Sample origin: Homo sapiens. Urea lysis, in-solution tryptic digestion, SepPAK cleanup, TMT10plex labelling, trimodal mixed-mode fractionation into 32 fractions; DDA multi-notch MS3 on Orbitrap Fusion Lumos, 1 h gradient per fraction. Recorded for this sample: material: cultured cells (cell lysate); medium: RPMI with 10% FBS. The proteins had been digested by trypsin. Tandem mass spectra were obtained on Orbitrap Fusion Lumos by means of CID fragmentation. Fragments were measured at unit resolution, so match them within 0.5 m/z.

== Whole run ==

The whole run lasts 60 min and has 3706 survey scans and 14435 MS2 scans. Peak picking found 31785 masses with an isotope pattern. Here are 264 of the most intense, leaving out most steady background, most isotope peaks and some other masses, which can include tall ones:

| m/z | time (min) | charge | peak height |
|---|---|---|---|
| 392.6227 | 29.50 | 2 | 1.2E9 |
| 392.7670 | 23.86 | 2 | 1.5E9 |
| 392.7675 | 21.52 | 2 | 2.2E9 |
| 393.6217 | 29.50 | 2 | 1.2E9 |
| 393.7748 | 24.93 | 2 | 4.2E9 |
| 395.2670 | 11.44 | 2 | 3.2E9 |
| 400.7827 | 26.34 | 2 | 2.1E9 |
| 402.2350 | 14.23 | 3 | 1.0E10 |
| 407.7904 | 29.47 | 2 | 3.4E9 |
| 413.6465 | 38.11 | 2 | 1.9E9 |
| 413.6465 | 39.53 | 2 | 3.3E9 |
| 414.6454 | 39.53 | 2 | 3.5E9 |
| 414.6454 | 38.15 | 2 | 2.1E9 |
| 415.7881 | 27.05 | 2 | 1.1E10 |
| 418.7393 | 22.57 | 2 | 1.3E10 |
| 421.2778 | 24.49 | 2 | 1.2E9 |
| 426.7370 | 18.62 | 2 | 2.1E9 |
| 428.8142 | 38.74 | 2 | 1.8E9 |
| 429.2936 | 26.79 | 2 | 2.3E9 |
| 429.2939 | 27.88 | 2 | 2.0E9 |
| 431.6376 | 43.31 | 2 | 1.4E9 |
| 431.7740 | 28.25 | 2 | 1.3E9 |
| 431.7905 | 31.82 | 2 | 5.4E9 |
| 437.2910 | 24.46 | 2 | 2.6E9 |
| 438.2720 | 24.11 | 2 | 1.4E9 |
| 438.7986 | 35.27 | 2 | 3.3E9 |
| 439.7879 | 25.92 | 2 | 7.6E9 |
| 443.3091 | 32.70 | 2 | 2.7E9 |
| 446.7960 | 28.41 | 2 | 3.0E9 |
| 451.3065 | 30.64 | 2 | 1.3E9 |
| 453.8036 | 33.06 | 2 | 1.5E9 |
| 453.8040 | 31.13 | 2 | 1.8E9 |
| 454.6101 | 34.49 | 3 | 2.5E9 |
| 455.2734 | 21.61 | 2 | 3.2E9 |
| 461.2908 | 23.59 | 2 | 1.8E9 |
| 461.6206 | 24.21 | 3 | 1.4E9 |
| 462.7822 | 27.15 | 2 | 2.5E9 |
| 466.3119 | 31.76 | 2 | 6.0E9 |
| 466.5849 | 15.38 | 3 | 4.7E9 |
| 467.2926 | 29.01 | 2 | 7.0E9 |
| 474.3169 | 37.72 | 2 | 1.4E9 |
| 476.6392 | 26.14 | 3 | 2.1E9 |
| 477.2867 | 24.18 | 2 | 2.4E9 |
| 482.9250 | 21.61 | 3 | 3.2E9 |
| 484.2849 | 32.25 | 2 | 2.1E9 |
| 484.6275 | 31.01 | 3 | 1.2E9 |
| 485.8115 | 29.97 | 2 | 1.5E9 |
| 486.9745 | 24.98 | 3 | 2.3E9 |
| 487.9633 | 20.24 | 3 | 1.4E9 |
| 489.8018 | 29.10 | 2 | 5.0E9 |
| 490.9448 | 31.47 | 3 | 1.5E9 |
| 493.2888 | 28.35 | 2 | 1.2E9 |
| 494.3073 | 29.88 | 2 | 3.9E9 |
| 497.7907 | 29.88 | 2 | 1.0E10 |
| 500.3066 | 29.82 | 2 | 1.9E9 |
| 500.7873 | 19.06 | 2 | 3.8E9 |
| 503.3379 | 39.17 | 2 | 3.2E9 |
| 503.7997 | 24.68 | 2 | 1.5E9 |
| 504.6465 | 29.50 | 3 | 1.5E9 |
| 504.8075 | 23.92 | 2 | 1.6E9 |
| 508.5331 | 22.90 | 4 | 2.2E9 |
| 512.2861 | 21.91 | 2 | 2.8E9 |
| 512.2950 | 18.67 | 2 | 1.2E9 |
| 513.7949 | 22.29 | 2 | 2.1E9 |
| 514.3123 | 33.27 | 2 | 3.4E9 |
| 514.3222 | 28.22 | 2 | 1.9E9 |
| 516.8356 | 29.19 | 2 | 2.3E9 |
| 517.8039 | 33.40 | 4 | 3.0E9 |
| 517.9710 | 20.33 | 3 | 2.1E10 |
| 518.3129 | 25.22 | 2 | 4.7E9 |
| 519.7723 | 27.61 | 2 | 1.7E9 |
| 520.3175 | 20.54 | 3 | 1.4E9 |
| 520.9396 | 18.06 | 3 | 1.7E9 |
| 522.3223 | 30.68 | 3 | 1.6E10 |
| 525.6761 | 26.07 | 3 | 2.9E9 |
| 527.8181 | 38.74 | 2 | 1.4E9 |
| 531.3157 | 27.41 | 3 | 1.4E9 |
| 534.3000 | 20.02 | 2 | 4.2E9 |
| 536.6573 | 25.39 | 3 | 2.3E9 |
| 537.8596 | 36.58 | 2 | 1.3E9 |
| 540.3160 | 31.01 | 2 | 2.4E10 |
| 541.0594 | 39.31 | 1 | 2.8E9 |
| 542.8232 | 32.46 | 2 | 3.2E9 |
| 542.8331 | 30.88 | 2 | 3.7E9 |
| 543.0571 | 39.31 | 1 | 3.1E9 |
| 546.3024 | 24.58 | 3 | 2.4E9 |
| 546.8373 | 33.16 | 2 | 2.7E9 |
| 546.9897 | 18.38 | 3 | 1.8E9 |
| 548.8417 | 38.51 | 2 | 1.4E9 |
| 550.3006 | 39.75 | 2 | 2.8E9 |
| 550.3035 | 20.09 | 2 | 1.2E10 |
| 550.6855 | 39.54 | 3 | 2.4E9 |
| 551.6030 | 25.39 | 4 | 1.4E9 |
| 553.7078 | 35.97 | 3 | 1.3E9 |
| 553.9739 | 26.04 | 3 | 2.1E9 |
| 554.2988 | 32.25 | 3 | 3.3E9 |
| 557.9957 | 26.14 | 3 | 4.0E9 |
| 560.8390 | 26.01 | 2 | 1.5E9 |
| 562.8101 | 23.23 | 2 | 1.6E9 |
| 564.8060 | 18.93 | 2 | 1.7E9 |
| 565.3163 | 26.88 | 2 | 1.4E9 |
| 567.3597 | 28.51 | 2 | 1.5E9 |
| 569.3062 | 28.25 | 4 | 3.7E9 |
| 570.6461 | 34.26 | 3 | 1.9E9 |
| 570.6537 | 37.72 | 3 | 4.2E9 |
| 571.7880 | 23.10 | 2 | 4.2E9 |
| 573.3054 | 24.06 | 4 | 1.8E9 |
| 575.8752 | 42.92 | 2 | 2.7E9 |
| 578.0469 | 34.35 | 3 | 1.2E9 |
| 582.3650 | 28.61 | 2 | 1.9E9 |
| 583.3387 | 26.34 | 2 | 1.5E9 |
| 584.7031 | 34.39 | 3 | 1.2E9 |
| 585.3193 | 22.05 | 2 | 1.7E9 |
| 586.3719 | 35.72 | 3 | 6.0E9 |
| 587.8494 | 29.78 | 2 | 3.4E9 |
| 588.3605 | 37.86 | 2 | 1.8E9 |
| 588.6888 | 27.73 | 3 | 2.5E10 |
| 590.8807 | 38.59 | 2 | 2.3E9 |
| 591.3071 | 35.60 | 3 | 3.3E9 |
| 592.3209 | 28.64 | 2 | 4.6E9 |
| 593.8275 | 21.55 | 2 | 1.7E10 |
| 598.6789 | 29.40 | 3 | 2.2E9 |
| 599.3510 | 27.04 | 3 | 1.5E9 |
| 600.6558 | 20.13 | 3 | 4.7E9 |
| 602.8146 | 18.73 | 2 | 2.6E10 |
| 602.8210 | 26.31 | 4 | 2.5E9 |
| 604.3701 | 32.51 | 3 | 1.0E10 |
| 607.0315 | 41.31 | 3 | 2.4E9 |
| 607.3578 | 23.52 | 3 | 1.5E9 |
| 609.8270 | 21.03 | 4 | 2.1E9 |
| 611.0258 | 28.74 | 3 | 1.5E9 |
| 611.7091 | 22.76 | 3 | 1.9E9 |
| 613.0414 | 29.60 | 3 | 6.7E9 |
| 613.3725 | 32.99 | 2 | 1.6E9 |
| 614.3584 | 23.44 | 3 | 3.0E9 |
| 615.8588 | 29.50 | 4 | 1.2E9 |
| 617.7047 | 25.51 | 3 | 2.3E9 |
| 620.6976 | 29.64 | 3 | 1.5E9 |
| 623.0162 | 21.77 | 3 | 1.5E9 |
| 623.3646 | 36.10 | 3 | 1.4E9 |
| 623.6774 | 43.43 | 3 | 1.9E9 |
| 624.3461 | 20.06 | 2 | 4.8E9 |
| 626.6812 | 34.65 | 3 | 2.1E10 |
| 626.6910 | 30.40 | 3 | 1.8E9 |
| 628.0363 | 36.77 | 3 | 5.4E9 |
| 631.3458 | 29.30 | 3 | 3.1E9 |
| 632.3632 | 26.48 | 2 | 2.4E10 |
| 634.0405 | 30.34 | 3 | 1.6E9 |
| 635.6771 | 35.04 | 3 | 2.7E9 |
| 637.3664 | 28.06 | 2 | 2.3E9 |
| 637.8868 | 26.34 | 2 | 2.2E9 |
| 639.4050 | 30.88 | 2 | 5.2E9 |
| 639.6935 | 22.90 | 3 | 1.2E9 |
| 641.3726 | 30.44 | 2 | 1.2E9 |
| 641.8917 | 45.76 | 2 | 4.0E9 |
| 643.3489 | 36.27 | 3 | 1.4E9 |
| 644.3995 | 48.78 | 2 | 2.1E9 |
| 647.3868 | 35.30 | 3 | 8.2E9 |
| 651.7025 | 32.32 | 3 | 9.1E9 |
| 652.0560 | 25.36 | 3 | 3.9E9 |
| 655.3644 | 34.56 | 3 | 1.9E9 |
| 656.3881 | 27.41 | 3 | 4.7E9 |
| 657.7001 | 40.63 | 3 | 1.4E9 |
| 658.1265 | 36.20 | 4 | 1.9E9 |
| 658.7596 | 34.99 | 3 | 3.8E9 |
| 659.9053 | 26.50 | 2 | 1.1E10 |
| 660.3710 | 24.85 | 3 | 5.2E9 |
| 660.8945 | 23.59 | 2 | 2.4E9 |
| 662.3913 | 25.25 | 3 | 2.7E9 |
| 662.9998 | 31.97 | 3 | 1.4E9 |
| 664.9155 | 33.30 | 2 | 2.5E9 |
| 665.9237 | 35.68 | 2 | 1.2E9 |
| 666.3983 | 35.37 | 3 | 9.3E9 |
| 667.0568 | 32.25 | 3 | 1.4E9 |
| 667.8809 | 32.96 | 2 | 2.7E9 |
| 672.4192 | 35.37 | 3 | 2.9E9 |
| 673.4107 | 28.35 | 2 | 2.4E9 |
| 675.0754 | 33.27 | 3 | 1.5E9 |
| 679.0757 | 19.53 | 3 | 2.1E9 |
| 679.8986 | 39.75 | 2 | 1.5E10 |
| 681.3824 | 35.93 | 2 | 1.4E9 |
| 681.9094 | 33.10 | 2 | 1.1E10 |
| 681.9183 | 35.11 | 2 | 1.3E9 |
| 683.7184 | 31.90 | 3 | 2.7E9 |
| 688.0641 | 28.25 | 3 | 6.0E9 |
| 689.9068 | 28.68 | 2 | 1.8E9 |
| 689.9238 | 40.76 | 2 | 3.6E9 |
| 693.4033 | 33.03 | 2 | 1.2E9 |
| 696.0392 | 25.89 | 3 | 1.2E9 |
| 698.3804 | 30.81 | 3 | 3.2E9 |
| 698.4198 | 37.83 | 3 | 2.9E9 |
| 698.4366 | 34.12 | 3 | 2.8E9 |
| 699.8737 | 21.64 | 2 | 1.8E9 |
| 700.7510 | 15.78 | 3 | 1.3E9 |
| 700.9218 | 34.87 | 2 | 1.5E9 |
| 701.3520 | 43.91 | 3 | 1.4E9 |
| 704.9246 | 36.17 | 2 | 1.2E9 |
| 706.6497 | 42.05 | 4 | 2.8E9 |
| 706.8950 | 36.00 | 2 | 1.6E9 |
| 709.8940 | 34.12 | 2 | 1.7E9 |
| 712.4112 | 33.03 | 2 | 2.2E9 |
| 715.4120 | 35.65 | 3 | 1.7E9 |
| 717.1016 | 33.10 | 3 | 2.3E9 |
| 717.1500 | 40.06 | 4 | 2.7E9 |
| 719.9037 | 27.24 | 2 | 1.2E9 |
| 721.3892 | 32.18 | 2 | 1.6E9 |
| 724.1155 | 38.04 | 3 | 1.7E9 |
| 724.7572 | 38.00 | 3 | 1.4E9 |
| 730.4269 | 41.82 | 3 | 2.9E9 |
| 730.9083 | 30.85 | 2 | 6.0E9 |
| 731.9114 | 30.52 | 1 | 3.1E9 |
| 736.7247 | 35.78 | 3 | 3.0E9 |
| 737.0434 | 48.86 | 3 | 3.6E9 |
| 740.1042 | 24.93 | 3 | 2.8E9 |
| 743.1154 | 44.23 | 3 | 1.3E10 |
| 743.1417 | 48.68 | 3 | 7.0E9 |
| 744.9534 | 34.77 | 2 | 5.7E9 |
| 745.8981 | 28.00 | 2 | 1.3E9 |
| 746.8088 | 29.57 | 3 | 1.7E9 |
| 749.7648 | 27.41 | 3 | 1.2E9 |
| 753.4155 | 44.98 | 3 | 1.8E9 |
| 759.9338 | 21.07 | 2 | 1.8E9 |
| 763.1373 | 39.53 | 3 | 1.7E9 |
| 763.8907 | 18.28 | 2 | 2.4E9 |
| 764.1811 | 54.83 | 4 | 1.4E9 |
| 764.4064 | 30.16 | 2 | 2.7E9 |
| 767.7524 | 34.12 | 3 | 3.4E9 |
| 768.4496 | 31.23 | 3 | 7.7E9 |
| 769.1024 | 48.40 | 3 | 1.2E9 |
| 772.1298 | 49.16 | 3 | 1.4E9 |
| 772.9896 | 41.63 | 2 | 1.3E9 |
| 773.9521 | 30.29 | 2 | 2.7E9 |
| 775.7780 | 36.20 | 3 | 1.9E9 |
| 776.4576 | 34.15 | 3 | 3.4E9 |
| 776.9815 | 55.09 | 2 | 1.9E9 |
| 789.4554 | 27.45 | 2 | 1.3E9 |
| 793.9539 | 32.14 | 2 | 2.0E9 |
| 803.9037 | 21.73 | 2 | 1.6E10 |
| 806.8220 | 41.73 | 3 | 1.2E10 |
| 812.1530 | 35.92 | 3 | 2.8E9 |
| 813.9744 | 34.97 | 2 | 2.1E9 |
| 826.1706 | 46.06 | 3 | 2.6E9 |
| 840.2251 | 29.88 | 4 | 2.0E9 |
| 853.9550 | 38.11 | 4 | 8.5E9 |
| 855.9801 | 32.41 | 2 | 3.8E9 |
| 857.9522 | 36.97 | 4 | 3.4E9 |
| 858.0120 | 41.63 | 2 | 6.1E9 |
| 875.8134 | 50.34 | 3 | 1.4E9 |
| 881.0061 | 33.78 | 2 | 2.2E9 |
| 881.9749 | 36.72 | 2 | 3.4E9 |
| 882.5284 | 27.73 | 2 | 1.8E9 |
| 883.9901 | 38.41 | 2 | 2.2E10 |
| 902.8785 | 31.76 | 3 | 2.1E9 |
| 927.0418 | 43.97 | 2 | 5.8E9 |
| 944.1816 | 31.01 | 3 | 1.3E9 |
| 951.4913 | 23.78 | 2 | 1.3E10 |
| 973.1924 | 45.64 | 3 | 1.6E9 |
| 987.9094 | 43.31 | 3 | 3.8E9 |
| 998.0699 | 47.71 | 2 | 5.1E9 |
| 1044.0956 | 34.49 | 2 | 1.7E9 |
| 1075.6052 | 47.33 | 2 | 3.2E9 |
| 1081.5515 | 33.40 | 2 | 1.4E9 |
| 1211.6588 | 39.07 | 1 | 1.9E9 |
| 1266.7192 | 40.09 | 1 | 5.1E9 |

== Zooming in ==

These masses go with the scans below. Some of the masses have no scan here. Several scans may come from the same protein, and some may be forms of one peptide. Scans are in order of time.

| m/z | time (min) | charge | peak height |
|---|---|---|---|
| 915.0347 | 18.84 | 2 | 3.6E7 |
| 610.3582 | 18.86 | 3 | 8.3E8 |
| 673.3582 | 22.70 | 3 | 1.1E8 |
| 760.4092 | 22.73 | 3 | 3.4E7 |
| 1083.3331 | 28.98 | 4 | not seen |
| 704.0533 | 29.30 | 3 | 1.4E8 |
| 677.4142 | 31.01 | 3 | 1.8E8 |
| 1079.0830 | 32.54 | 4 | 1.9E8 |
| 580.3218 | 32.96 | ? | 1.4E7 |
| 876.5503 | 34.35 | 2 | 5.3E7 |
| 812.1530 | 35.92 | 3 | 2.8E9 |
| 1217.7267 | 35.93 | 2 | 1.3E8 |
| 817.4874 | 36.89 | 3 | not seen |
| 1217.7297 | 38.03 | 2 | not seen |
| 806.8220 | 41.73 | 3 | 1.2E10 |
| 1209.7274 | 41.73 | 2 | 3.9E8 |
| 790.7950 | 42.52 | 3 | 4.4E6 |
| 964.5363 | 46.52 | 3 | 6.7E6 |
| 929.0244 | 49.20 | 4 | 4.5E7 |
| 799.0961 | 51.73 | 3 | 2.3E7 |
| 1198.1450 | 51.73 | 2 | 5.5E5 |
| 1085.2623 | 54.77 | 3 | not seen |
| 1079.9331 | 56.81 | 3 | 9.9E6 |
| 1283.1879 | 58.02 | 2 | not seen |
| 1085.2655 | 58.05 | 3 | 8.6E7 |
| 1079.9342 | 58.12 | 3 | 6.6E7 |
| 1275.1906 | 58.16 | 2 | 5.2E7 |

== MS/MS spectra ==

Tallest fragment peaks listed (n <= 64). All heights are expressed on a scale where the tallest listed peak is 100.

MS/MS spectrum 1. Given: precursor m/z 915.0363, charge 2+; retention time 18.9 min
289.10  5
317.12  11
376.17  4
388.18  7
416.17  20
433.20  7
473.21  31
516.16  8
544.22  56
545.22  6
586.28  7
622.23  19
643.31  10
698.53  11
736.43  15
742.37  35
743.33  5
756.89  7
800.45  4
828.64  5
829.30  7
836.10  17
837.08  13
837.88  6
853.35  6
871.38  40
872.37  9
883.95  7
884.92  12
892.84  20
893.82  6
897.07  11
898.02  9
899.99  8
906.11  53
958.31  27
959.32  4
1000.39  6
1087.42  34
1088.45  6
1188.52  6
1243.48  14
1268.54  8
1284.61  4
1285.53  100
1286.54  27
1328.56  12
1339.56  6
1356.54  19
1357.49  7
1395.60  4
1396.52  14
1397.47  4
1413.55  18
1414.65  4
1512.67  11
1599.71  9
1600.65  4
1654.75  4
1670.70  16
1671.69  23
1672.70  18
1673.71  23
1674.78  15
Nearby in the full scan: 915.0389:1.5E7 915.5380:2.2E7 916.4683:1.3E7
Candidate sequences:
1) (tmt)-SVQPTSEERIPK(tmt) (high)
Labelled peaks: a1 = 289.10, b1 = 317.12, y1 = 376.17, a2 = 388.18, b2 = 416.17, y2 = 473.21, a3 = 516.16, b3 = 544.22, b3 isotope = 545.22, y3 = 586.28, b9²⁺ = 622.23, y9²⁺ = 643.31, y4 = 742.37, y4 isotope = 743.33, y11²⁺ = 756.89, b6 = 829.30, y5-H2O = 853.35, y5 = 871.38, y5 isotope = 872.37, parent-H2O²⁺ = 906.11, b7 = 958.31, b7 isotope = 959.32, y6 = 1000.39, y7 or b8 = 1087.42, y8 = 1188.52, b9 = 1243.48, y9-NH3 = 1268.54, y9 = 1285.53, y9 isotope = 1286.54, a10 = 1328.56, b10-NH3 = 1339.56, b10 = 1356.54, b10 isotope = 1357.49, y10-H2O = 1395.60, y10-NH3 = 1396.52, y10-NH3 isotope = 1397.47, y10 = 1413.55, y10 isotope = 1414.65, y11 = 1512.67

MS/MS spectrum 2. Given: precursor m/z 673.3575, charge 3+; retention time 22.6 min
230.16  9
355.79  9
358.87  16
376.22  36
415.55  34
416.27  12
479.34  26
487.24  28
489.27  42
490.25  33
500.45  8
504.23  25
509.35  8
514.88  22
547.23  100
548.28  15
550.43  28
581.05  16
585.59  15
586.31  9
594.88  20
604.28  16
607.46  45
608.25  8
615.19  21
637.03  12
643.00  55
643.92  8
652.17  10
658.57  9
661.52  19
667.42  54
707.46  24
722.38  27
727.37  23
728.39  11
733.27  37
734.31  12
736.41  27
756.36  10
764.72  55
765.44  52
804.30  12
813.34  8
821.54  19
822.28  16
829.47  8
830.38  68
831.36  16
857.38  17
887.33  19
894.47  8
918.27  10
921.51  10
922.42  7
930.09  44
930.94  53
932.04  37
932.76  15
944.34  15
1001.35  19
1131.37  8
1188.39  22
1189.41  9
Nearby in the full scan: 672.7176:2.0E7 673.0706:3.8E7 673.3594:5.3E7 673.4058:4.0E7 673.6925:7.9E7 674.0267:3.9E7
Candidate sequences:
1) EGAK(tmt)LEC(cam)GGGPWGNK(tmt) (high)
Labelled peaks: y1 = 376.22, y5²⁺ = 415.55, y2 = 490.25, b7-H2O²⁺ = 500.45, b7²⁺ = 509.35, y3 = 547.23, y3 isotope = 548.28, y9²⁺ = 581.05, b10²⁺ = 594.88, b4 = 615.19, b11²⁺ = 643.00, parent-H2O³⁺ = 667.42, b12-H2O²⁺ = 727.37, y4 = 733.27, y4 isotope = 734.31, b12²⁺ = 736.41, b13²⁺ = 764.72, b14²⁺ = 822.28, y5 = 830.38, y5 isotope = 831.36, b6 = 857.38, y6 = 887.33, y7 = 944.34, y8 = 1001.35, b9 = 1131.37, b10 = 1188.39, b10 isotope = 1189.41

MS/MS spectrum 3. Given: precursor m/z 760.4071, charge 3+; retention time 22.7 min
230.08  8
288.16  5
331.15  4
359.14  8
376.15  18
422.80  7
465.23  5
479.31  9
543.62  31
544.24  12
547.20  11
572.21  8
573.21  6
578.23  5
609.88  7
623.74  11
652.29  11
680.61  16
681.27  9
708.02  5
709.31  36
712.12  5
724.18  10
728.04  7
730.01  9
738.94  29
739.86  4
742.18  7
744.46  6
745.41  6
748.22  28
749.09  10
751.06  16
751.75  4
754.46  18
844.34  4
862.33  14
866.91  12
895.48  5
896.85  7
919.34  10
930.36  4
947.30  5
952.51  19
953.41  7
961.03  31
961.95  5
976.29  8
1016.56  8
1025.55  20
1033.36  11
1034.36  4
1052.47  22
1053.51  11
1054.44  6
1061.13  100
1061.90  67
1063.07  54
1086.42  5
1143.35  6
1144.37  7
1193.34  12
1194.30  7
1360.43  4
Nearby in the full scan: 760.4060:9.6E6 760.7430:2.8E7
Compared with scan 2, the neutral mass is about 261.15 Da heavier. The peaks in common include that scan's y1 and y3. Moved by the same mass, divided by the ion's charge: scan 2's b12²⁺ to 866.91, b13²⁺ to 895.48, b14²⁺ to 952.51.
Candidate sequences:
1) (tmt)-EGAK(tmt)LEC(cam)GGGPW(diox)GNK(tmt) (fairly high)
Labelled peaks: a1 = 331.15, b1 = 359.14, y1 = 376.15, b5²⁺ = 479.31, b6²⁺ = 543.62, y3 = 547.20, b7²⁺ = 623.74, b8²⁺ = 652.29, b9²⁺ = 680.61, b10²⁺ = 709.31, y4-NH3 = 748.22, y4-NH3 isotope = 749.09, parent-H2O³⁺ = 754.46, y5 = 862.33, b12²⁺ = 866.91, b13²⁺ = 895.48, y12²⁺ = 896.85, y6 = 919.34, b14²⁺ = 952.51, y14²⁺ = 961.03, y7 = 976.29, y8 = 1033.36, y8 isotope = 1034.36, b6 = 1086.42, y9 = 1193.34, y9 isotope = 1194.30

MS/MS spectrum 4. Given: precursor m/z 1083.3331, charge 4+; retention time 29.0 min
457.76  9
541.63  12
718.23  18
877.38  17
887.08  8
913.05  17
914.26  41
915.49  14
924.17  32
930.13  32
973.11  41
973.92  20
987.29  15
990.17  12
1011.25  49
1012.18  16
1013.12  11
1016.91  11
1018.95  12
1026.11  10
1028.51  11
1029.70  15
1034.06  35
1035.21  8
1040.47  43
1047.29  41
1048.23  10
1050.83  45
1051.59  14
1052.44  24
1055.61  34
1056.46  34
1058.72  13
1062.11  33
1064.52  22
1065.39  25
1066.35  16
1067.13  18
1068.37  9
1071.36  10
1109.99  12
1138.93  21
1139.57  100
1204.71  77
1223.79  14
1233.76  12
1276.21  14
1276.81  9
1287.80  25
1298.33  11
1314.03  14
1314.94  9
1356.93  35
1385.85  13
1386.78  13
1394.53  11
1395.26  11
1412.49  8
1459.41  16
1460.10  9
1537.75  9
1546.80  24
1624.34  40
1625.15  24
Candidate sequences:
1) (tmt)-RVEIQM(ox)PK(tmt)PAEAPTAPSPAQTLENSEPAPVSQLQSR isolated at M+1 (fairly high)
Labelled peaks: y8²⁺ = 457.76, y6 = 718.23, b11²⁺ = 877.38, b12²⁺ = 913.05, y8 = 914.26, b22³⁺ = 930.13, b23³⁺ = 973.11, b24³⁺ = 1011.25, b25³⁺ = 1040.47, b15²⁺ = 1047.29, y10-H2O = 1064.52, y10-NH3 = 1065.39, y10-NH3 isotope = 1066.35, b17²⁺ or b28³⁺ = 1139.57, y23²⁺ = 1204.71, b19²⁺ = 1223.79, b20²⁺ = 1287.80, y12 = 1298.33, b33³⁺ = 1314.03, b34³⁺ = 1356.93, b22-H2O²⁺ or b35³⁺ = 1385.85, b22²⁺ or y13-H2O = 1394.53, y13 = 1412.49, b23²⁺ = 1459.41, b26²⁺ = 1624.34

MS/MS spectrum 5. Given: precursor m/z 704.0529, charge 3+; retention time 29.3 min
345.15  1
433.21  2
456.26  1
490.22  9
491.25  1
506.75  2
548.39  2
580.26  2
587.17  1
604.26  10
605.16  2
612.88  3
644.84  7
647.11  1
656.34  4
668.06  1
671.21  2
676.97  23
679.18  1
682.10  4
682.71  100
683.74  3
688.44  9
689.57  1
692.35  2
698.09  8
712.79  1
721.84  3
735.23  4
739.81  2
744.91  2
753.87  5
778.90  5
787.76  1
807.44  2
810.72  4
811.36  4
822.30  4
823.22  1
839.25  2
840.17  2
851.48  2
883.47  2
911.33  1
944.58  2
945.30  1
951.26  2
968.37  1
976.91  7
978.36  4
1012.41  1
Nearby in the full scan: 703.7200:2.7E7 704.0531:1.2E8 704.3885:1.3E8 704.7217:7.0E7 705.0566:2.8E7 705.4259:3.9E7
Candidate sequences:
1) (tmt)-DRLLLATM(ox)ESMNGGK(tmt) (high)
Labelled peaks: y2 = 433.21, y3 = 490.22, y3 isotope = 491.25, y4 = 604.26, y4 isotope = 605.16, b9²⁺ = 644.84, b10²⁺ = 688.44, y11²⁺ = 692.35, parent-H2O³⁺ = 698.09, y5 = 735.23, b11-H2O²⁺ = 744.91, b11²⁺ = 753.87, b12²⁺ = 810.72, y6 = 822.30, y6 isotope = 823.22

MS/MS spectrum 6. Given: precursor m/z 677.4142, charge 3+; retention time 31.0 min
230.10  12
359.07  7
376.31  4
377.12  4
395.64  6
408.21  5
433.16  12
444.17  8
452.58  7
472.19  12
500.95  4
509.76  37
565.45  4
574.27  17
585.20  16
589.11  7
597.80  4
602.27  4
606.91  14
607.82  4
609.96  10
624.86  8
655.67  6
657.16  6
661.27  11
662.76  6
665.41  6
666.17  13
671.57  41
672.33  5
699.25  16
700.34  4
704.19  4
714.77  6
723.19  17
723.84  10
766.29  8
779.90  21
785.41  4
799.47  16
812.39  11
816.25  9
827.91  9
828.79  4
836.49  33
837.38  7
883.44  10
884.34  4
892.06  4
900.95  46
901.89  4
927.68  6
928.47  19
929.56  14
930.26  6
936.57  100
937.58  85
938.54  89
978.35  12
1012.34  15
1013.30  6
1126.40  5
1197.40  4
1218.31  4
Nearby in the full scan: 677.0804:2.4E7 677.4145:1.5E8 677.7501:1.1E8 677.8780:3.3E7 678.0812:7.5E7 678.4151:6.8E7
Candidate sequences:
1) (tmt)-ELLNLAENNK(tmt)GK(tmt) (high)
Labelled peaks: y3²⁺ = 395.64, y2 = 433.16, a2 = 444.17, b2 = 472.19, y5²⁺ = 509.76, y6²⁺ = 574.27, b3 = 585.20, y7²⁺ = 609.96, y8²⁺ = 666.17, parent-H2O³⁺ = 671.57, b4 = 699.25, b4 isotope = 700.34, y9²⁺ = 723.19, y10²⁺ = 779.90, b10²⁺ = 799.47, b5 = 812.39, y11²⁺ = 836.49, b6 = 883.44, b6 isotope = 884.34, b7 = 1012.34, b7 isotope = 1013.30, b8 = 1126.40

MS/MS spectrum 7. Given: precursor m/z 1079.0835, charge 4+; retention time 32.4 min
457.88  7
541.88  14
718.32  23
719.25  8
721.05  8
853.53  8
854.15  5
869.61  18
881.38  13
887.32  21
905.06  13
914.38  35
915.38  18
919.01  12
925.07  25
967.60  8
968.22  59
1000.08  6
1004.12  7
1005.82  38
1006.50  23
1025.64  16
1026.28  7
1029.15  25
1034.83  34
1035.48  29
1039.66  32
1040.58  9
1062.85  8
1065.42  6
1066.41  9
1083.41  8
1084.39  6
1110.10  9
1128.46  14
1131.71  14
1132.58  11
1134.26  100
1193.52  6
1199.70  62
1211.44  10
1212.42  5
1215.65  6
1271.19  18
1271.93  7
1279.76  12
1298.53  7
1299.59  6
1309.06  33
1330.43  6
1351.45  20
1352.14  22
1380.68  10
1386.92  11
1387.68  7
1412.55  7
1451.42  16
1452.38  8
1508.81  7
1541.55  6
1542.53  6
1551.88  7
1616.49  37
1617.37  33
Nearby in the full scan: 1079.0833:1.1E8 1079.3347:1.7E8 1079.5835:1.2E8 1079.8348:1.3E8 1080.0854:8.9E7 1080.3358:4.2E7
Candidate sequences:
1) (tmt)-RVEIQMPK(tmt)PAEAPTAPSPAQTLENSEPAPVSQLQSR (high)
Labelled peaks: y8²⁺ = 457.88, y10²⁺ = 541.88, y6 = 718.32, y6 isotope = 719.25, b8²⁺ = 721.05, b20³⁺ = 853.53, b11²⁺ = 869.61, b21³⁺ = 887.32, b12²⁺ = 905.06, y8 = 914.38, y8 isotope = 915.38, b22³⁺ = 925.07, y9-H2O = 967.60, b23³⁺ = 968.22, b14²⁺ = 1004.12, b24³⁺ = 1005.82, b25³⁺ = 1034.83, b15²⁺ = 1039.66, b7 = 1083.41, b7 isotope = 1084.39, b17²⁺ = 1131.71, b28³⁺ = 1134.26, b30³⁺ = 1199.70, y11 = 1211.44, y11 isotope = 1212.42, b19²⁺ = 1215.65, b20²⁺ or y25-H2O²⁺ = 1279.76, y12 = 1298.53, y12 isotope = 1299.59, b33³⁺ = 1309.06, b21²⁺ = 1330.43, b34³⁺ = 1351.45, b22²⁺ = 1386.92, y13 = 1412.55, b23²⁺ = 1451.42, b24²⁺ = 1508.81, b25²⁺ = 1551.88

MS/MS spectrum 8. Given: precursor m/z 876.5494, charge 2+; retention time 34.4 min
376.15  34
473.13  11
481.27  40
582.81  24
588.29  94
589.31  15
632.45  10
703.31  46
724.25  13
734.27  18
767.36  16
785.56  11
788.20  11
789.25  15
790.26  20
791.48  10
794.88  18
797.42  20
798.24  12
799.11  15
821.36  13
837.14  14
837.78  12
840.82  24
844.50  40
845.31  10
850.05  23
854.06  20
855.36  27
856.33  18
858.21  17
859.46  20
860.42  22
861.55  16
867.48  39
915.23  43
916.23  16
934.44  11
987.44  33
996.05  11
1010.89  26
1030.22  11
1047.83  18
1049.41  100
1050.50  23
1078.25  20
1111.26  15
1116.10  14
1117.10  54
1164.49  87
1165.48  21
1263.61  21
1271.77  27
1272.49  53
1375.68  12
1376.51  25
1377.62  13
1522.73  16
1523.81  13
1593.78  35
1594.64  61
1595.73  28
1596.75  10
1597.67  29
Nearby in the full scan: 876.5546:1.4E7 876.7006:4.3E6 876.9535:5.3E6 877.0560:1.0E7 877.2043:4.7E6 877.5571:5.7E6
Candidate sequences:
1) (tmt)-FK(tmt)SLDDVIK(tmt) (high)
Labelled peaks: y1 = 376.15, b6²⁺ = 582.81, y3 = 588.29, y3 isotope = 589.31, b7²⁺ = 632.45, y4 = 703.31, b2 = 734.27, b3 = 821.36, parent-H2O²⁺ = 867.48, b4 = 934.44, b5 = 1049.41, b5 isotope = 1050.50, b6 = 1164.49, b6 isotope = 1165.48, b7 = 1263.61, y8 = 1375.68

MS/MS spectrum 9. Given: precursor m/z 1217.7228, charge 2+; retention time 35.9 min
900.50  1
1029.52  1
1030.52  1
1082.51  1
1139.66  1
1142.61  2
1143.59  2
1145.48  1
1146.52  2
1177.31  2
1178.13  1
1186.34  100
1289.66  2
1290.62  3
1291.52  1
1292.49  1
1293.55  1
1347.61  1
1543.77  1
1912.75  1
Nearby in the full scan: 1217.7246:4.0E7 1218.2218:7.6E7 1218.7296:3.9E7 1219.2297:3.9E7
Candidate sequences:
1) (tmt)-IAK(tmt)EEIFGPVQQIM(ox)K(tmt) (fairly high)
Labelled peaks: b4 = 900.50, b5 = 1029.52, b6 = 1142.61, b7 = 1289.66

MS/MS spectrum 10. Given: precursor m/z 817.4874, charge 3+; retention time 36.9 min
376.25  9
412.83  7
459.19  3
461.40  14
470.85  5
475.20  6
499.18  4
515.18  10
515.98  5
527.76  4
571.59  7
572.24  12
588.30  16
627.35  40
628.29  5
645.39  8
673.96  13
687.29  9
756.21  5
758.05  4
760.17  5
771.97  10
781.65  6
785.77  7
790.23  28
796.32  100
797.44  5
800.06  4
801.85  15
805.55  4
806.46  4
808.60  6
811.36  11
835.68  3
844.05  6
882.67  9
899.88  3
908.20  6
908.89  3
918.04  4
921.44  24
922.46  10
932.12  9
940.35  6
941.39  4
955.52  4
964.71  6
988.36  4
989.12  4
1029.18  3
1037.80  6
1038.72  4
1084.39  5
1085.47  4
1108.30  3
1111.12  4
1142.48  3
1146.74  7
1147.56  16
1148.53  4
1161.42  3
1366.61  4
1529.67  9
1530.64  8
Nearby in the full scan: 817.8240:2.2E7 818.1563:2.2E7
Candidate sequences:
1) (tmt)-IAK(tmt)EEIFGP(ox)VQQIM(ox)K(tmt) (very low)
Labelled peaks: y1 = 376.25, b5²⁺ = 515.18, b6²⁺ or y8-H2O²⁺ = 572.24, b7²⁺ = 645.39, b8²⁺ = 673.96, b11²⁺ = 844.05, b4-H2O = 882.67, b12²⁺ = 908.20, b13²⁺ = 964.71

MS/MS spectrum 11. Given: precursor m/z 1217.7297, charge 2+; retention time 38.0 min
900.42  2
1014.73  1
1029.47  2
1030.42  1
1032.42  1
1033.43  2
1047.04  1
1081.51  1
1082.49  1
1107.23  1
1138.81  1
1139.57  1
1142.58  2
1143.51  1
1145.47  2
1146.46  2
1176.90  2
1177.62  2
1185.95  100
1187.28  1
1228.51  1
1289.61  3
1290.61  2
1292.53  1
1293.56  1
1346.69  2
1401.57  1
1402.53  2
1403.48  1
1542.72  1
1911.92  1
Candidate sequences:
1) (tmt)-IAK(tmt)EEIFGPVQQIM(ox)K(tmt) (fairly high)
Labelled peaks: b6 = 1142.58, b6 isotope = 1143.51, b7 = 1289.61, b7 isotope = 1290.61, b8 = 1346.69, b13 = 1911.92

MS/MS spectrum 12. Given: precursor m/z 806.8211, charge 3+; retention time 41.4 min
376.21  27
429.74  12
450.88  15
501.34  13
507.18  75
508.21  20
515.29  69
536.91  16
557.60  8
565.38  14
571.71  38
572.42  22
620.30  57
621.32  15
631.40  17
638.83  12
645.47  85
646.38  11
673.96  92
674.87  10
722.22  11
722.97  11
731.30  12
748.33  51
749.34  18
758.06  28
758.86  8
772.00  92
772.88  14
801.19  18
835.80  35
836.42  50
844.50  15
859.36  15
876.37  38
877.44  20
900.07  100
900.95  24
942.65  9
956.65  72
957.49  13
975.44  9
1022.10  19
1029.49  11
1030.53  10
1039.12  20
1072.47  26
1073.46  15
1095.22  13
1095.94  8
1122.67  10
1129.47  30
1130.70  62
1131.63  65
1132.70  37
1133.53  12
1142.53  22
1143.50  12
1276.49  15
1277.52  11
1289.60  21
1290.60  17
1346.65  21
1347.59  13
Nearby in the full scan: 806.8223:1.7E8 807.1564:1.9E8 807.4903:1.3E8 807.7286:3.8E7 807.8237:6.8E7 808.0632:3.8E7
Against scan 9, this peptide measures about 15.99 Da lighter. Recurring here: scan 9's b5, b6 and b7.
Candidate sequences:
1) (tmt)-IAK(tmt)EEIFGPVQQIMK(tmt) (high)
Labelled peaks: y1 = 376.21, b4²⁺ = 450.88, y2 = 507.18, y2 isotope = 508.21, b5²⁺ = 515.29, y7²⁺ = 536.91, y8²⁺ = 565.38, b6²⁺ = 571.71, y3 = 620.30, y3 isotope = 621.32, y9²⁺ = 638.83, b7²⁺ = 645.47, b8²⁺ = 673.96, b9²⁺ = 722.22, y4-NH3 = 731.30, y4 = 748.33, y4 isotope = 749.34, b10²⁺ = 772.00, b11²⁺ = 836.42, y5-NH3 = 859.36, y5 = 876.37, y5 isotope = 877.44, b12²⁺ = 900.07, b13²⁺ = 956.65, y6 = 975.44, b14²⁺ = 1022.10, b5 = 1029.49, y7 = 1072.47, y7 isotope = 1073.46, y8 = 1129.47, b6 = 1142.53, b6 isotope = 1143.50, y9 = 1276.49, y9 isotope = 1277.52, b7 = 1289.60, b7 isotope = 1290.60, b8 = 1346.65, b8 isotope = 1347.59

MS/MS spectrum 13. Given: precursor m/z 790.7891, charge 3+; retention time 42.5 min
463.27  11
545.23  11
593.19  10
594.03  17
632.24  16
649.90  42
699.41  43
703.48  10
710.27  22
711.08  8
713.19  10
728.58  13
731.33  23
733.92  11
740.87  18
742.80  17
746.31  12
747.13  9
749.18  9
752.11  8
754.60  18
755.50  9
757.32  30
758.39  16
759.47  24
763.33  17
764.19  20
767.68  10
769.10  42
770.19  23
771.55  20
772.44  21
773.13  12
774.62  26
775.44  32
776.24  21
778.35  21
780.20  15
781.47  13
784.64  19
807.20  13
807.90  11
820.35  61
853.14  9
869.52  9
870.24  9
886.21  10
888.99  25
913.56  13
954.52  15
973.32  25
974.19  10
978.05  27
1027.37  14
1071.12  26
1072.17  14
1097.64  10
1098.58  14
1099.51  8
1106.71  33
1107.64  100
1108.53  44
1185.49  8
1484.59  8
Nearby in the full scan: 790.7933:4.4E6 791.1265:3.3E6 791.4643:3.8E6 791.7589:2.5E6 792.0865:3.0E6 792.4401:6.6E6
Candidate sequences:
1) (tmt)-SVESVPK(tmt)LVSEYMSK(tmt) (fairly high)
Labelled peaks: y2 = 463.27, b3 = 545.23, y8²⁺ or b7²⁺ = 593.19, b4 = 632.24, b8²⁺ = 649.90, b9²⁺ = 699.41, b5 = 731.33, b10-H2O²⁺ = 733.92, b10²⁺ = 742.80, y4 = 757.32, y4 isotope = 758.39, b11²⁺ = 807.90, y10²⁺ = 820.35, y11²⁺ = 870.24, y5 = 886.21, b12²⁺ = 888.99, y12²⁺ = 913.56, b13²⁺ = 954.52, y6 = 973.32, y6 isotope = 974.19, y13²⁺ = 978.05, y14²⁺ = 1027.37, y8 = 1185.49

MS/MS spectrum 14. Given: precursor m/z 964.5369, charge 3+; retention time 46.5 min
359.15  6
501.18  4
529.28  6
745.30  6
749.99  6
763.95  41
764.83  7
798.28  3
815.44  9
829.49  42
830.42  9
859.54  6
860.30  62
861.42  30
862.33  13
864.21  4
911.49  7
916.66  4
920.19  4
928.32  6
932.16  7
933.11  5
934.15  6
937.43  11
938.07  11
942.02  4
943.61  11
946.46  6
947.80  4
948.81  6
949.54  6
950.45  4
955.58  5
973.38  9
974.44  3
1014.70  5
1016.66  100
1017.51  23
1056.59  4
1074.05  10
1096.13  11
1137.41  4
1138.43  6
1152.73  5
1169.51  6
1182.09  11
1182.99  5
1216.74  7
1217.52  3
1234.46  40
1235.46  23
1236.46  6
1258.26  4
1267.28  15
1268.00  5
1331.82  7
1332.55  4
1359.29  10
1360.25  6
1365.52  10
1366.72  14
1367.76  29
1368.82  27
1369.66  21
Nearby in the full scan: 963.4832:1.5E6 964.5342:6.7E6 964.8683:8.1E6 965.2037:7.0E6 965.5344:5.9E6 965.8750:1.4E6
Candidate sequences:
1) (tmt)-EGISEDLPVK(tmt)MPC(cam)LYLQTLAR (high)
Labelled peaks: a3 = 501.18, b3 = 529.28, b5 = 745.30, b10²⁺ = 763.95, b11²⁺ = 829.49, b6 = 860.30, b6 isotope = 861.42, y13²⁺ = 911.49, b7 = 973.38, b7 isotope = 974.44, b14²⁺ = 1014.70, y15²⁺ = 1016.66, y16²⁺ = 1074.05, b15²⁺ = 1096.13, y9 = 1137.41, y17²⁺ = 1138.43, b16²⁺ = 1152.73, b9 = 1169.51, y18²⁺ = 1182.09, b17²⁺ = 1216.74, y10 = 1234.46, y10 isotope = 1235.46, y20²⁺ or b18²⁺ = 1267.28, b20²⁺ = 1359.29, y11 = 1365.52

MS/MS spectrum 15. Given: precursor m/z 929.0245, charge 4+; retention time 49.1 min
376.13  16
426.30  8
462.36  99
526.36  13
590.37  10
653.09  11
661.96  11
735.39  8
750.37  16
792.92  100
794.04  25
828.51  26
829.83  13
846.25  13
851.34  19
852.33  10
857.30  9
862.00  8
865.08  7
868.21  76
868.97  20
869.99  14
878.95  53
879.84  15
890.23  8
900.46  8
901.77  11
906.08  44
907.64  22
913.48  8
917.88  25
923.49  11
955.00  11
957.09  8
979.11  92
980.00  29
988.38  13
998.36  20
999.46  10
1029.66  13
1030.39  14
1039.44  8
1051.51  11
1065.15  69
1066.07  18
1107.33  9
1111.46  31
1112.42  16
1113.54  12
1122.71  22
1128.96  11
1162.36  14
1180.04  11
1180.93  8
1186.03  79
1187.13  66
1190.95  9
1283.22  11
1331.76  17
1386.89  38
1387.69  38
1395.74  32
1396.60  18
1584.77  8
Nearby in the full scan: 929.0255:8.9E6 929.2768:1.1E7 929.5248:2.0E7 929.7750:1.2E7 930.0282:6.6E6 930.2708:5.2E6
Candidate sequences:
1) (tmt)-VIRPLDQPSSFDATPYIK(tmt)DLFTC(cam)TIK(tmt) (high)
Labelled peaks: y1 = 376.13, y5²⁺ = 426.30, b6²⁺ = 462.36, b7²⁺ = 526.36, y3 = 590.37, b10²⁺ = 661.96, b11²⁺ = 735.39, y4 = 750.37, b12²⁺ = 792.92, b13²⁺ = 828.51, b18³⁺ = 829.83, y5 = 851.34, y5 isotope = 852.33, b19³⁺ = 868.21, b14²⁺ = 878.95, b20³⁺ = 906.08, b6 = 923.49, b21³⁺ = 955.00, y12²⁺ = 979.11, y6 = 998.36, y6 isotope = 999.46, y13²⁺ = 1029.66, y23³⁺ = 1039.44, b7 = 1051.51, y14²⁺ = 1065.15, y7 = 1111.46, y7 isotope = 1112.42, y15²⁺ = 1122.71, y25³⁺ = 1128.96, y18²⁺ = 1283.22, y19²⁺ = 1331.76, y20²⁺ = 1395.74, b12 = 1584.77

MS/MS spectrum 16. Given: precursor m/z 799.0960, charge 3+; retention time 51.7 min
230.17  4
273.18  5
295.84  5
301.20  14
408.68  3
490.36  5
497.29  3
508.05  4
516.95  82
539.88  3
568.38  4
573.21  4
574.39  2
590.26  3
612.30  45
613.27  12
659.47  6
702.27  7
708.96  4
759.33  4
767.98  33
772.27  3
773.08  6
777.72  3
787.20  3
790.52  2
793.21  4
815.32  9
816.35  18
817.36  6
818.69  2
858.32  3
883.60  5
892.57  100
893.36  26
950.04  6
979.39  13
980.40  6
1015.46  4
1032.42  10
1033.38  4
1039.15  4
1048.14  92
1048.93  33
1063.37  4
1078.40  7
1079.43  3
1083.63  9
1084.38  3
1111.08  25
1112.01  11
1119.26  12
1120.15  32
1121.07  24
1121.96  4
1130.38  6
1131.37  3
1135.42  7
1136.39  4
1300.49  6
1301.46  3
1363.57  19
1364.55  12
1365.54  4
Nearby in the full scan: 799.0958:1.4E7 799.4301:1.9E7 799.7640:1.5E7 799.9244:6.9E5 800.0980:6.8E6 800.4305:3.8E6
Candidate sequences:
1) (tmt)-APVDFGYVGIDSILEQMRR (high)
Labelled peaks: a1 = 273.18, b1 = 301.20, b3 = 497.29, y8²⁺ = 516.95, b9²⁺ = 568.38, y4-NH3 = 573.21, y4 = 590.26, b4 = 612.30, b4 isotope = 613.27, y11²⁺ = 659.47, y5-NH3 = 702.27, y12²⁺ = 708.96, b5 = 759.33, y13²⁺ = 790.52, y6-NH3 = 815.32, b6 = 816.35, b6 isotope = 817.36, y15²⁺ = 892.57, y16²⁺ = 950.04, b7 = 979.39, b7 isotope = 980.40, y8-NH3 = 1015.46, y8 = 1032.42, y8 isotope = 1033.38, y18²⁺ = 1048.14, b8 = 1078.40, b8 isotope = 1079.43, b18²⁺ = 1111.08, b9 = 1135.42, b9 isotope = 1136.39, b11 = 1363.57, b11 isotope = 1364.55

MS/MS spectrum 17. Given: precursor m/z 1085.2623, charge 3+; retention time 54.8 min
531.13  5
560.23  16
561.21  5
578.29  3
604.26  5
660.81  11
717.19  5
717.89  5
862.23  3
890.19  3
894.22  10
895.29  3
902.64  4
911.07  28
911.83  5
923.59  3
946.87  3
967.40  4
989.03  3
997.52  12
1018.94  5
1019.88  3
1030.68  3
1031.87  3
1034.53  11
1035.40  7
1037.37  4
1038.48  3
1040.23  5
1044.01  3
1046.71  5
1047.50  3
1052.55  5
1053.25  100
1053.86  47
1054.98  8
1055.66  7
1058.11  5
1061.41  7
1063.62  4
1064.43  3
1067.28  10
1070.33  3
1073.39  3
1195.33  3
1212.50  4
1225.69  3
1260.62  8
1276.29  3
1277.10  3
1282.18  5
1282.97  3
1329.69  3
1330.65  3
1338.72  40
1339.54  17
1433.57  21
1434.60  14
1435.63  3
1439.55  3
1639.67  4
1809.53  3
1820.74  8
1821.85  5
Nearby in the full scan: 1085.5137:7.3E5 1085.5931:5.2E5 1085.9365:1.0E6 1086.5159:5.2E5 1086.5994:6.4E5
Candidate sequences:
1) (tmt)-HEPIGVC(cam)GQIIPW(ox)NFPLVMLIW(diox)K(tmt) (very low)
2) (tmt)-HEPIGVC(cam)GQIIPWNFPLVM(ox)LIW(diox)K(tmt) (very low)
Labelled peaks under the best match: b9²⁺ = 604.26, b10²⁺ = 660.81, b11²⁺ = 717.19, y12²⁺ = 911.07, y13²⁺ = 967.40, b15²⁺ = 997.52, b8-H2O = 1061.41, y8 = 1260.62, b21²⁺ = 1330.65, b11 = 1433.57, b11 isotope = 1434.60, b22²⁺ = 1439.55, y12 = 1820.74, y12 isotope = 1821.85

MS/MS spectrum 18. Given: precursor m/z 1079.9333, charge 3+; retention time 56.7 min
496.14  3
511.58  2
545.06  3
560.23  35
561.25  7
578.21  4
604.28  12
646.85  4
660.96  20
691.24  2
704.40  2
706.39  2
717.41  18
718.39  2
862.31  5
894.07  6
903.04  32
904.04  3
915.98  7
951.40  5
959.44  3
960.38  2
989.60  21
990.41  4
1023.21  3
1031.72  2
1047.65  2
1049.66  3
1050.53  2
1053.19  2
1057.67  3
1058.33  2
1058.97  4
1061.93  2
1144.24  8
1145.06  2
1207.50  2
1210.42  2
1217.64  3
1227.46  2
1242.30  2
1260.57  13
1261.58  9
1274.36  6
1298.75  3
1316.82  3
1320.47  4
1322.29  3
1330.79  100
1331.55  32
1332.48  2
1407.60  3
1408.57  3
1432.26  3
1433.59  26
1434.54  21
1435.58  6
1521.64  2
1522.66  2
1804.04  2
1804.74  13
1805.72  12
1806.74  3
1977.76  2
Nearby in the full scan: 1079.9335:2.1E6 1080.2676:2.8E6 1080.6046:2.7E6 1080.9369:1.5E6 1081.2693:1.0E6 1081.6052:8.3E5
Candidate sequences:
1) (tmt)-HEPIGVC(cam)GQIIPWNFPLVM(ox)LIW(ox)K(tmt) (fairly high)
Labelled peaks: b2 = 496.14, b7²⁺ = 511.58, y2-H2O = 560.23, y2 = 578.21, b9²⁺ = 604.28, b10²⁺ = 660.96, y3 = 691.24, y9²⁺ = 704.40, b4 = 706.39, b11²⁺ = 717.41, b6 = 862.31, y12²⁺ = 903.04, b14²⁺ = 915.98, y5 = 951.40, y13²⁺ = 959.44, b15²⁺ = 989.60, b18²⁺ = 1144.24, b9 = 1207.50, b19²⁺ = 1217.64, y8 = 1260.57, y8 isotope = 1261.58, b10 = 1320.47, b21²⁺ = 1330.79, y9 = 1407.60, y9 isotope = 1408.57, b11 = 1433.59, b11 isotope = 1434.54, y10 = 1521.64, y10 isotope = 1522.66, y12 = 1804.74, y12 isotope = 1805.72

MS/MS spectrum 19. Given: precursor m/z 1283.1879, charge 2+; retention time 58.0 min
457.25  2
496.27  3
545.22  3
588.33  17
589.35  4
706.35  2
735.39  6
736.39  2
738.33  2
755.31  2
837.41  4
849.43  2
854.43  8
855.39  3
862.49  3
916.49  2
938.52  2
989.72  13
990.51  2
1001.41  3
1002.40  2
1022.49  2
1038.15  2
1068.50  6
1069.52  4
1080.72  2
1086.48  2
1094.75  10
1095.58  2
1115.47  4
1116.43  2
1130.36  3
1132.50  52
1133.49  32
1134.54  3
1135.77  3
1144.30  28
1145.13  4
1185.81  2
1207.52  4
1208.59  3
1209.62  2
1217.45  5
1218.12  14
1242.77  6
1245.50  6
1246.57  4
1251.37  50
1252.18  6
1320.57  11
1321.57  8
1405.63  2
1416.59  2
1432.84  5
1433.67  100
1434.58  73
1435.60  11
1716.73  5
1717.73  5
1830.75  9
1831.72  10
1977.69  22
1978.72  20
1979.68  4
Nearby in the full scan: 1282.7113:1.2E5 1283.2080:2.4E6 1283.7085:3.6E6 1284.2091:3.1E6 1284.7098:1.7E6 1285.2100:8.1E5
Against scan 18, this peptide measures about 672.42 Da lighter. The peaks in common include that scan's b4, b6, b9, b10, b11, b15²⁺, b18²⁺ and b19²⁺. Shifted by that mass: scan 18's y8 to 588.33 (y5 here), y10 to 849.43 (y7 here), y12 to 1132.50 (y9 here).
Candidate sequences:
1) (tmt)-HEPIGVC(cam)GQIIPWNFPLVM(ox)L (high)
Labelled peaks: b2 = 496.27, y5 = 588.33, y5 isotope = 589.35, b4 = 706.35, y7 = 849.43, b6 = 862.49, b15²⁺ = 989.72, b7 = 1022.49, b17²⁺ = 1094.75, y9-NH3 = 1115.47, y9-NH3 isotope = 1116.43, y9 = 1132.50, y9 isotope = 1133.49, b18²⁺ = 1144.30, b9 = 1207.52, b9 isotope = 1208.59, b19²⁺ = 1218.12, y10 = 1245.50, y10 isotope = 1246.57, b10 = 1320.57, b10 isotope = 1321.57, b11 = 1433.67, b11 isotope = 1434.58, b13 = 1716.73, b13 isotope = 1717.73, b14 = 1830.75, b14 isotope = 1831.72, b15 = 1977.69, b15 isotope = 1978.72

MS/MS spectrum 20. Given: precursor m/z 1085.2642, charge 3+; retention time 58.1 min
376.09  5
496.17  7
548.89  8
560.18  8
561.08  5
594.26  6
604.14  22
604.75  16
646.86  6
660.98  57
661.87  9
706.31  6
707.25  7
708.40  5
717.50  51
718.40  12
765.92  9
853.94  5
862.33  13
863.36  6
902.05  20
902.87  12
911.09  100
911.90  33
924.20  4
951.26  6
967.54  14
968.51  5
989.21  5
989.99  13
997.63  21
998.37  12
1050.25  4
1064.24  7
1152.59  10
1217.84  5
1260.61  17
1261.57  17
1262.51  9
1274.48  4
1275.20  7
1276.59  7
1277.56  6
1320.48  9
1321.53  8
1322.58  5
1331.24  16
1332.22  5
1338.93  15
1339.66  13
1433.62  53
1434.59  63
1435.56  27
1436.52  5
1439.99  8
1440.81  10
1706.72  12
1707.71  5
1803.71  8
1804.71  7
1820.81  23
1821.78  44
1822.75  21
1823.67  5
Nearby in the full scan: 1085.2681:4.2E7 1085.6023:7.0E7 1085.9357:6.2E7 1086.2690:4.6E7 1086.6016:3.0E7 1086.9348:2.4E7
Relative to scan 18, this peptide measures about 15.99 Da heavier. Shared peaks include scan 18's b9²⁺, b10, b10²⁺, b11, b11²⁺, b19²⁺, y5 and y8. Shifted by that mass, divided by the ion's charge: that scan's b14²⁺ to 924.20, b15²⁺ to 997.63, b18²⁺ to 1152.59, y2 to 594.26, y3 to 707.25.
Candidate sequences:
1) (tmt)-HEPIGVC(cam)GQIIPW(ox)NFPLVMLIW(diox)K(tmt) (fairly high)
Labelled peaks: y1 = 376.09, b2 = 496.17, y2 = 594.26, b9²⁺ = 604.14, b10²⁺ = 660.98, b4 = 706.31, y3 = 707.25, b11²⁺ = 717.50, b12²⁺ = 765.92, b6 or y11²⁺ = 862.33, y12²⁺ = 911.09, b14²⁺ = 924.20, y5 = 951.26, y13²⁺ = 967.54, b15²⁺ = 997.63, b18²⁺ = 1152.59, b19²⁺ = 1217.84, y8 = 1260.61, y8 isotope = 1261.57, b10 = 1320.48, b10 isotope = 1321.53, y20²⁺ = 1331.24, b11 = 1433.62, b22²⁺ = 1439.99, y11-NH3 = 1706.72, y11-NH3 isotope = 1707.71, y12 = 1820.81

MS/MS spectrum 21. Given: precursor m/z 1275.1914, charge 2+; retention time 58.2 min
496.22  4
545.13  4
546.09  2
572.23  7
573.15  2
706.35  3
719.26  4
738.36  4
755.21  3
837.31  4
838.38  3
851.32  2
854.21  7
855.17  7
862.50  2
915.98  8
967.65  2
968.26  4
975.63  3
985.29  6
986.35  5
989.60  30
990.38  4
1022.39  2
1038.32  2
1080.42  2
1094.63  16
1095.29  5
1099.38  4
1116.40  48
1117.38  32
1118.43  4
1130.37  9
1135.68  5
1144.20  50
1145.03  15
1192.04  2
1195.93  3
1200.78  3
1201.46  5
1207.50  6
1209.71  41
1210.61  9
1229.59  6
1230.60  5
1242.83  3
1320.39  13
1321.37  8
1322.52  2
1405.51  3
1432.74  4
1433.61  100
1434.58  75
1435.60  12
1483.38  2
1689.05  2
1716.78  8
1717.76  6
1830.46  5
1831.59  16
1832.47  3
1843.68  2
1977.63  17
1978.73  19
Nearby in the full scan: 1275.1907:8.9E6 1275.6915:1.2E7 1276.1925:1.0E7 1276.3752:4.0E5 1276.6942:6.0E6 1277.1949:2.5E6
Relative to scan 19, the neutral mass is about 15.99 Da lighter. Shared peaks include that scan's b7, b9, b10, b11, b13, b15²⁺, b17²⁺ and b18²⁺. Shifted by that mass, divided by the ion's charge: scan 19's b19²⁺ to 1209.71, y5 to 572.23, y9 to 1116.40, y10 to 1229.59.
Candidate sequences:
1) (tmt)-HEPIGVC(cam)GQIIPWNFPLVML (high)
Labelled peaks: b2 = 496.22, y5 = 572.23, y5 isotope = 573.15, b4 = 706.35, y6 = 719.26, b6 = 862.50, b15²⁺ = 989.60, b7 = 1022.39, b17²⁺ = 1094.63, y9-NH3 = 1099.38, y9 = 1116.40, y9 isotope = 1117.38, b18²⁺ = 1144.20, b9 = 1207.50, b19²⁺ = 1209.71, y10 = 1229.59, y10 isotope = 1230.60, b10 = 1320.39, b10 isotope = 1321.37, b11 = 1433.61, b11 isotope = 1434.58, b13 = 1716.78, b13 isotope = 1717.76, y16 = 1843.68

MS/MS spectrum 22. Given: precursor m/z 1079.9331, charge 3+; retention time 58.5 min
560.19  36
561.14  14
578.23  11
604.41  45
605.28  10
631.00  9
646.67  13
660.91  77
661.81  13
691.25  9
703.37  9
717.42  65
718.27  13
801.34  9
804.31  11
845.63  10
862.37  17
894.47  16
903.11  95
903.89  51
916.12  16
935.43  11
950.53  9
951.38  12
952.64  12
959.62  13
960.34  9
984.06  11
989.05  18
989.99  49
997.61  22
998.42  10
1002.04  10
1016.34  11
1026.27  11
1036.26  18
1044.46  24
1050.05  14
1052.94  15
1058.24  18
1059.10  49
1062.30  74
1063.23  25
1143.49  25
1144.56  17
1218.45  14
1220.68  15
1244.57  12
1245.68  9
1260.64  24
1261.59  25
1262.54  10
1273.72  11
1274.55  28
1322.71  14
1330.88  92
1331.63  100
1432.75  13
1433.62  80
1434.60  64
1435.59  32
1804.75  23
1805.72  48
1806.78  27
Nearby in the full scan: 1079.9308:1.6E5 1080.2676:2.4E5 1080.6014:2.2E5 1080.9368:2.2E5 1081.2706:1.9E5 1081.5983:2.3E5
Candidate sequences:
1) (tmt)-HEPIGVC(cam)GQIIPWNFPLVM(ox)LIW(ox)K(tmt) (low)
Labelled peaks: y2-H2O = 560.19, y2-H2O isotope = 561.14, y2 = 578.23, b9²⁺ = 604.41, y8²⁺ = 631.00, b10²⁺ = 660.91, y3 = 691.25, b11²⁺ = 717.42, y4 = 804.31, b6 = 862.37, y12²⁺ = 903.11, b14²⁺ = 916.12, y5 = 951.38, y13²⁺ = 959.62, b15²⁺ = 989.99, y14²⁺ = 1016.34, y8 = 1260.64, b20²⁺ = 1274.55, b21²⁺ = 1330.88, b11 = 1433.62, b11 isotope = 1434.60, y12 = 1804.75

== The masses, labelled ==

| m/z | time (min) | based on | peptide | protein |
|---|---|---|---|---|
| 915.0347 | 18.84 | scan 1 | (tmt)-SVQPTSEERIPK(tmt) | SEPTIN9 |
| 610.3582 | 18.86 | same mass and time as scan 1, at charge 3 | (tmt)-SVQPTSEERIPK(tmt) | SEPTIN9 |
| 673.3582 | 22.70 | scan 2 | EGAK(tmt)LEC(cam)GGGPWGNK(tmt) | ALDH1A1 |
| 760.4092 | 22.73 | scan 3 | (tmt)-EGAK(tmt)LEC(cam)GGGPW(diox)GNK(tmt) | ALDH1A1 |
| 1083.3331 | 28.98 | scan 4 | (tmt)-RVEIQM(ox)PK(tmt)PAEAPTAPSPAQTLENSEPAPVSQLQSR isolated at M+1 | SEPTIN9 |
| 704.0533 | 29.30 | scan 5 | (tmt)-DRLLLATM(ox)ESMNGGK(tmt) | ALDH1A1 |
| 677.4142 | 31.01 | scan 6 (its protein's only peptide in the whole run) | (tmt)-ELLNLAENNK(tmt)GK(tmt) | TATDN1 (rests on one peptide) |
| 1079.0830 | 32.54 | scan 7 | (tmt)-RVEIQMPK(tmt)PAEAPTAPSPAQTLENSEPAPVSQLQSR | SEPTIN9 |
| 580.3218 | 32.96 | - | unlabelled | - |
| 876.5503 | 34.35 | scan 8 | (tmt)-FK(tmt)SLDDVIK(tmt) | ALDH1A1 |
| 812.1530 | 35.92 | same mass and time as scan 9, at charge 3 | (tmt)-IAK(tmt)EEIFGPVQQIM(ox)K(tmt) | ALDH1A1 |
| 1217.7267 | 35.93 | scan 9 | (tmt)-IAK(tmt)EEIFGPVQQIM(ox)K(tmt) | ALDH1A1 |
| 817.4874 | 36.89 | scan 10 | (tmt)-IAK(tmt)EEIFGP(ox)VQQIM(ox)K(tmt) (only a guess) | ALDH1A1, if the peptide is right |
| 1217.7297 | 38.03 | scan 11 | (tmt)-IAK(tmt)EEIFGPVQQIM(ox)K(tmt) | ALDH1A1 |
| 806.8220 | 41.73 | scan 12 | (tmt)-IAK(tmt)EEIFGPVQQIMK(tmt) | ALDH1A1 |
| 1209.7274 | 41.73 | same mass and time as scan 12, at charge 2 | (tmt)-IAK(tmt)EEIFGPVQQIMK(tmt) | ALDH1A1 |
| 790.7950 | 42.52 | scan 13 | (tmt)-SVESVPK(tmt)LVSEYMSK(tmt) | ADH5 |
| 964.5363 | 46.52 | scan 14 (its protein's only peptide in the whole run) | (tmt)-EGISEDLPVK(tmt)MPC(cam)LYLQTLAR | MYCBP2 (rests on one peptide) |
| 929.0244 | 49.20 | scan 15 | (tmt)-VIRPLDQPSSFDATPYIK(tmt)DLFTC(cam)TIK(tmt) | CAND1 |
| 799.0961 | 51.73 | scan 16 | (tmt)-APVDFGYVGIDSILEQMRR | SEPTIN9 |
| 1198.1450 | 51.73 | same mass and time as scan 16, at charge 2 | (tmt)-APVDFGYVGIDSILEQMRR | SEPTIN9 |
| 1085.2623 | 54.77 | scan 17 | (tmt)-HEPIGVC(cam)GQIIPW(ox)NFPLVMLIW(diox)K(tmt) (only a guess) | ALDH1A1, if the peptide is right |
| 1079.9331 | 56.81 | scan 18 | (tmt)-HEPIGVC(cam)GQIIPWNFPLVM(ox)LIW(ox)K(tmt) | ALDH1A1 |
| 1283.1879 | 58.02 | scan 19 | (tmt)-HEPIGVC(cam)GQIIPWNFPLVM(ox)L | ALDH1A1 |
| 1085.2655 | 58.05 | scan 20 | (tmt)-HEPIGVC(cam)GQIIPW(ox)NFPLVMLIW(diox)K(tmt) | ALDH1A1 |
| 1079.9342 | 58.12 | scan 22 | (tmt)-HEPIGVC(cam)GQIIPWNFPLVM(ox)LIW(ox)K(tmt) (only a guess) | ALDH1A1, if the peptide is right |
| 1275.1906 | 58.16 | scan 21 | (tmt)-HEPIGVC(cam)GQIIPWNFPLVML | ALDH1A1 |

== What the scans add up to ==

- Scans 1, 4, 7 and 16: 3 peptides of Septin-9 (SEPTIN9, Q9UHD8). These scans cover residues 187-222, 272-290 and 327-338 of its 586 residues.
- Scans 2, 3, 5, 8, 9, 11, 12, 18, 19, 20 and 21: 6 peptides of Aldehyde dehydrogenase 1A1 (ALDH1A1, P00352). These scans cover residues 99-113, 157-179, 364-378 and 396-419 of its 501 residues. Scans 10, 17 and 22 may belong here too.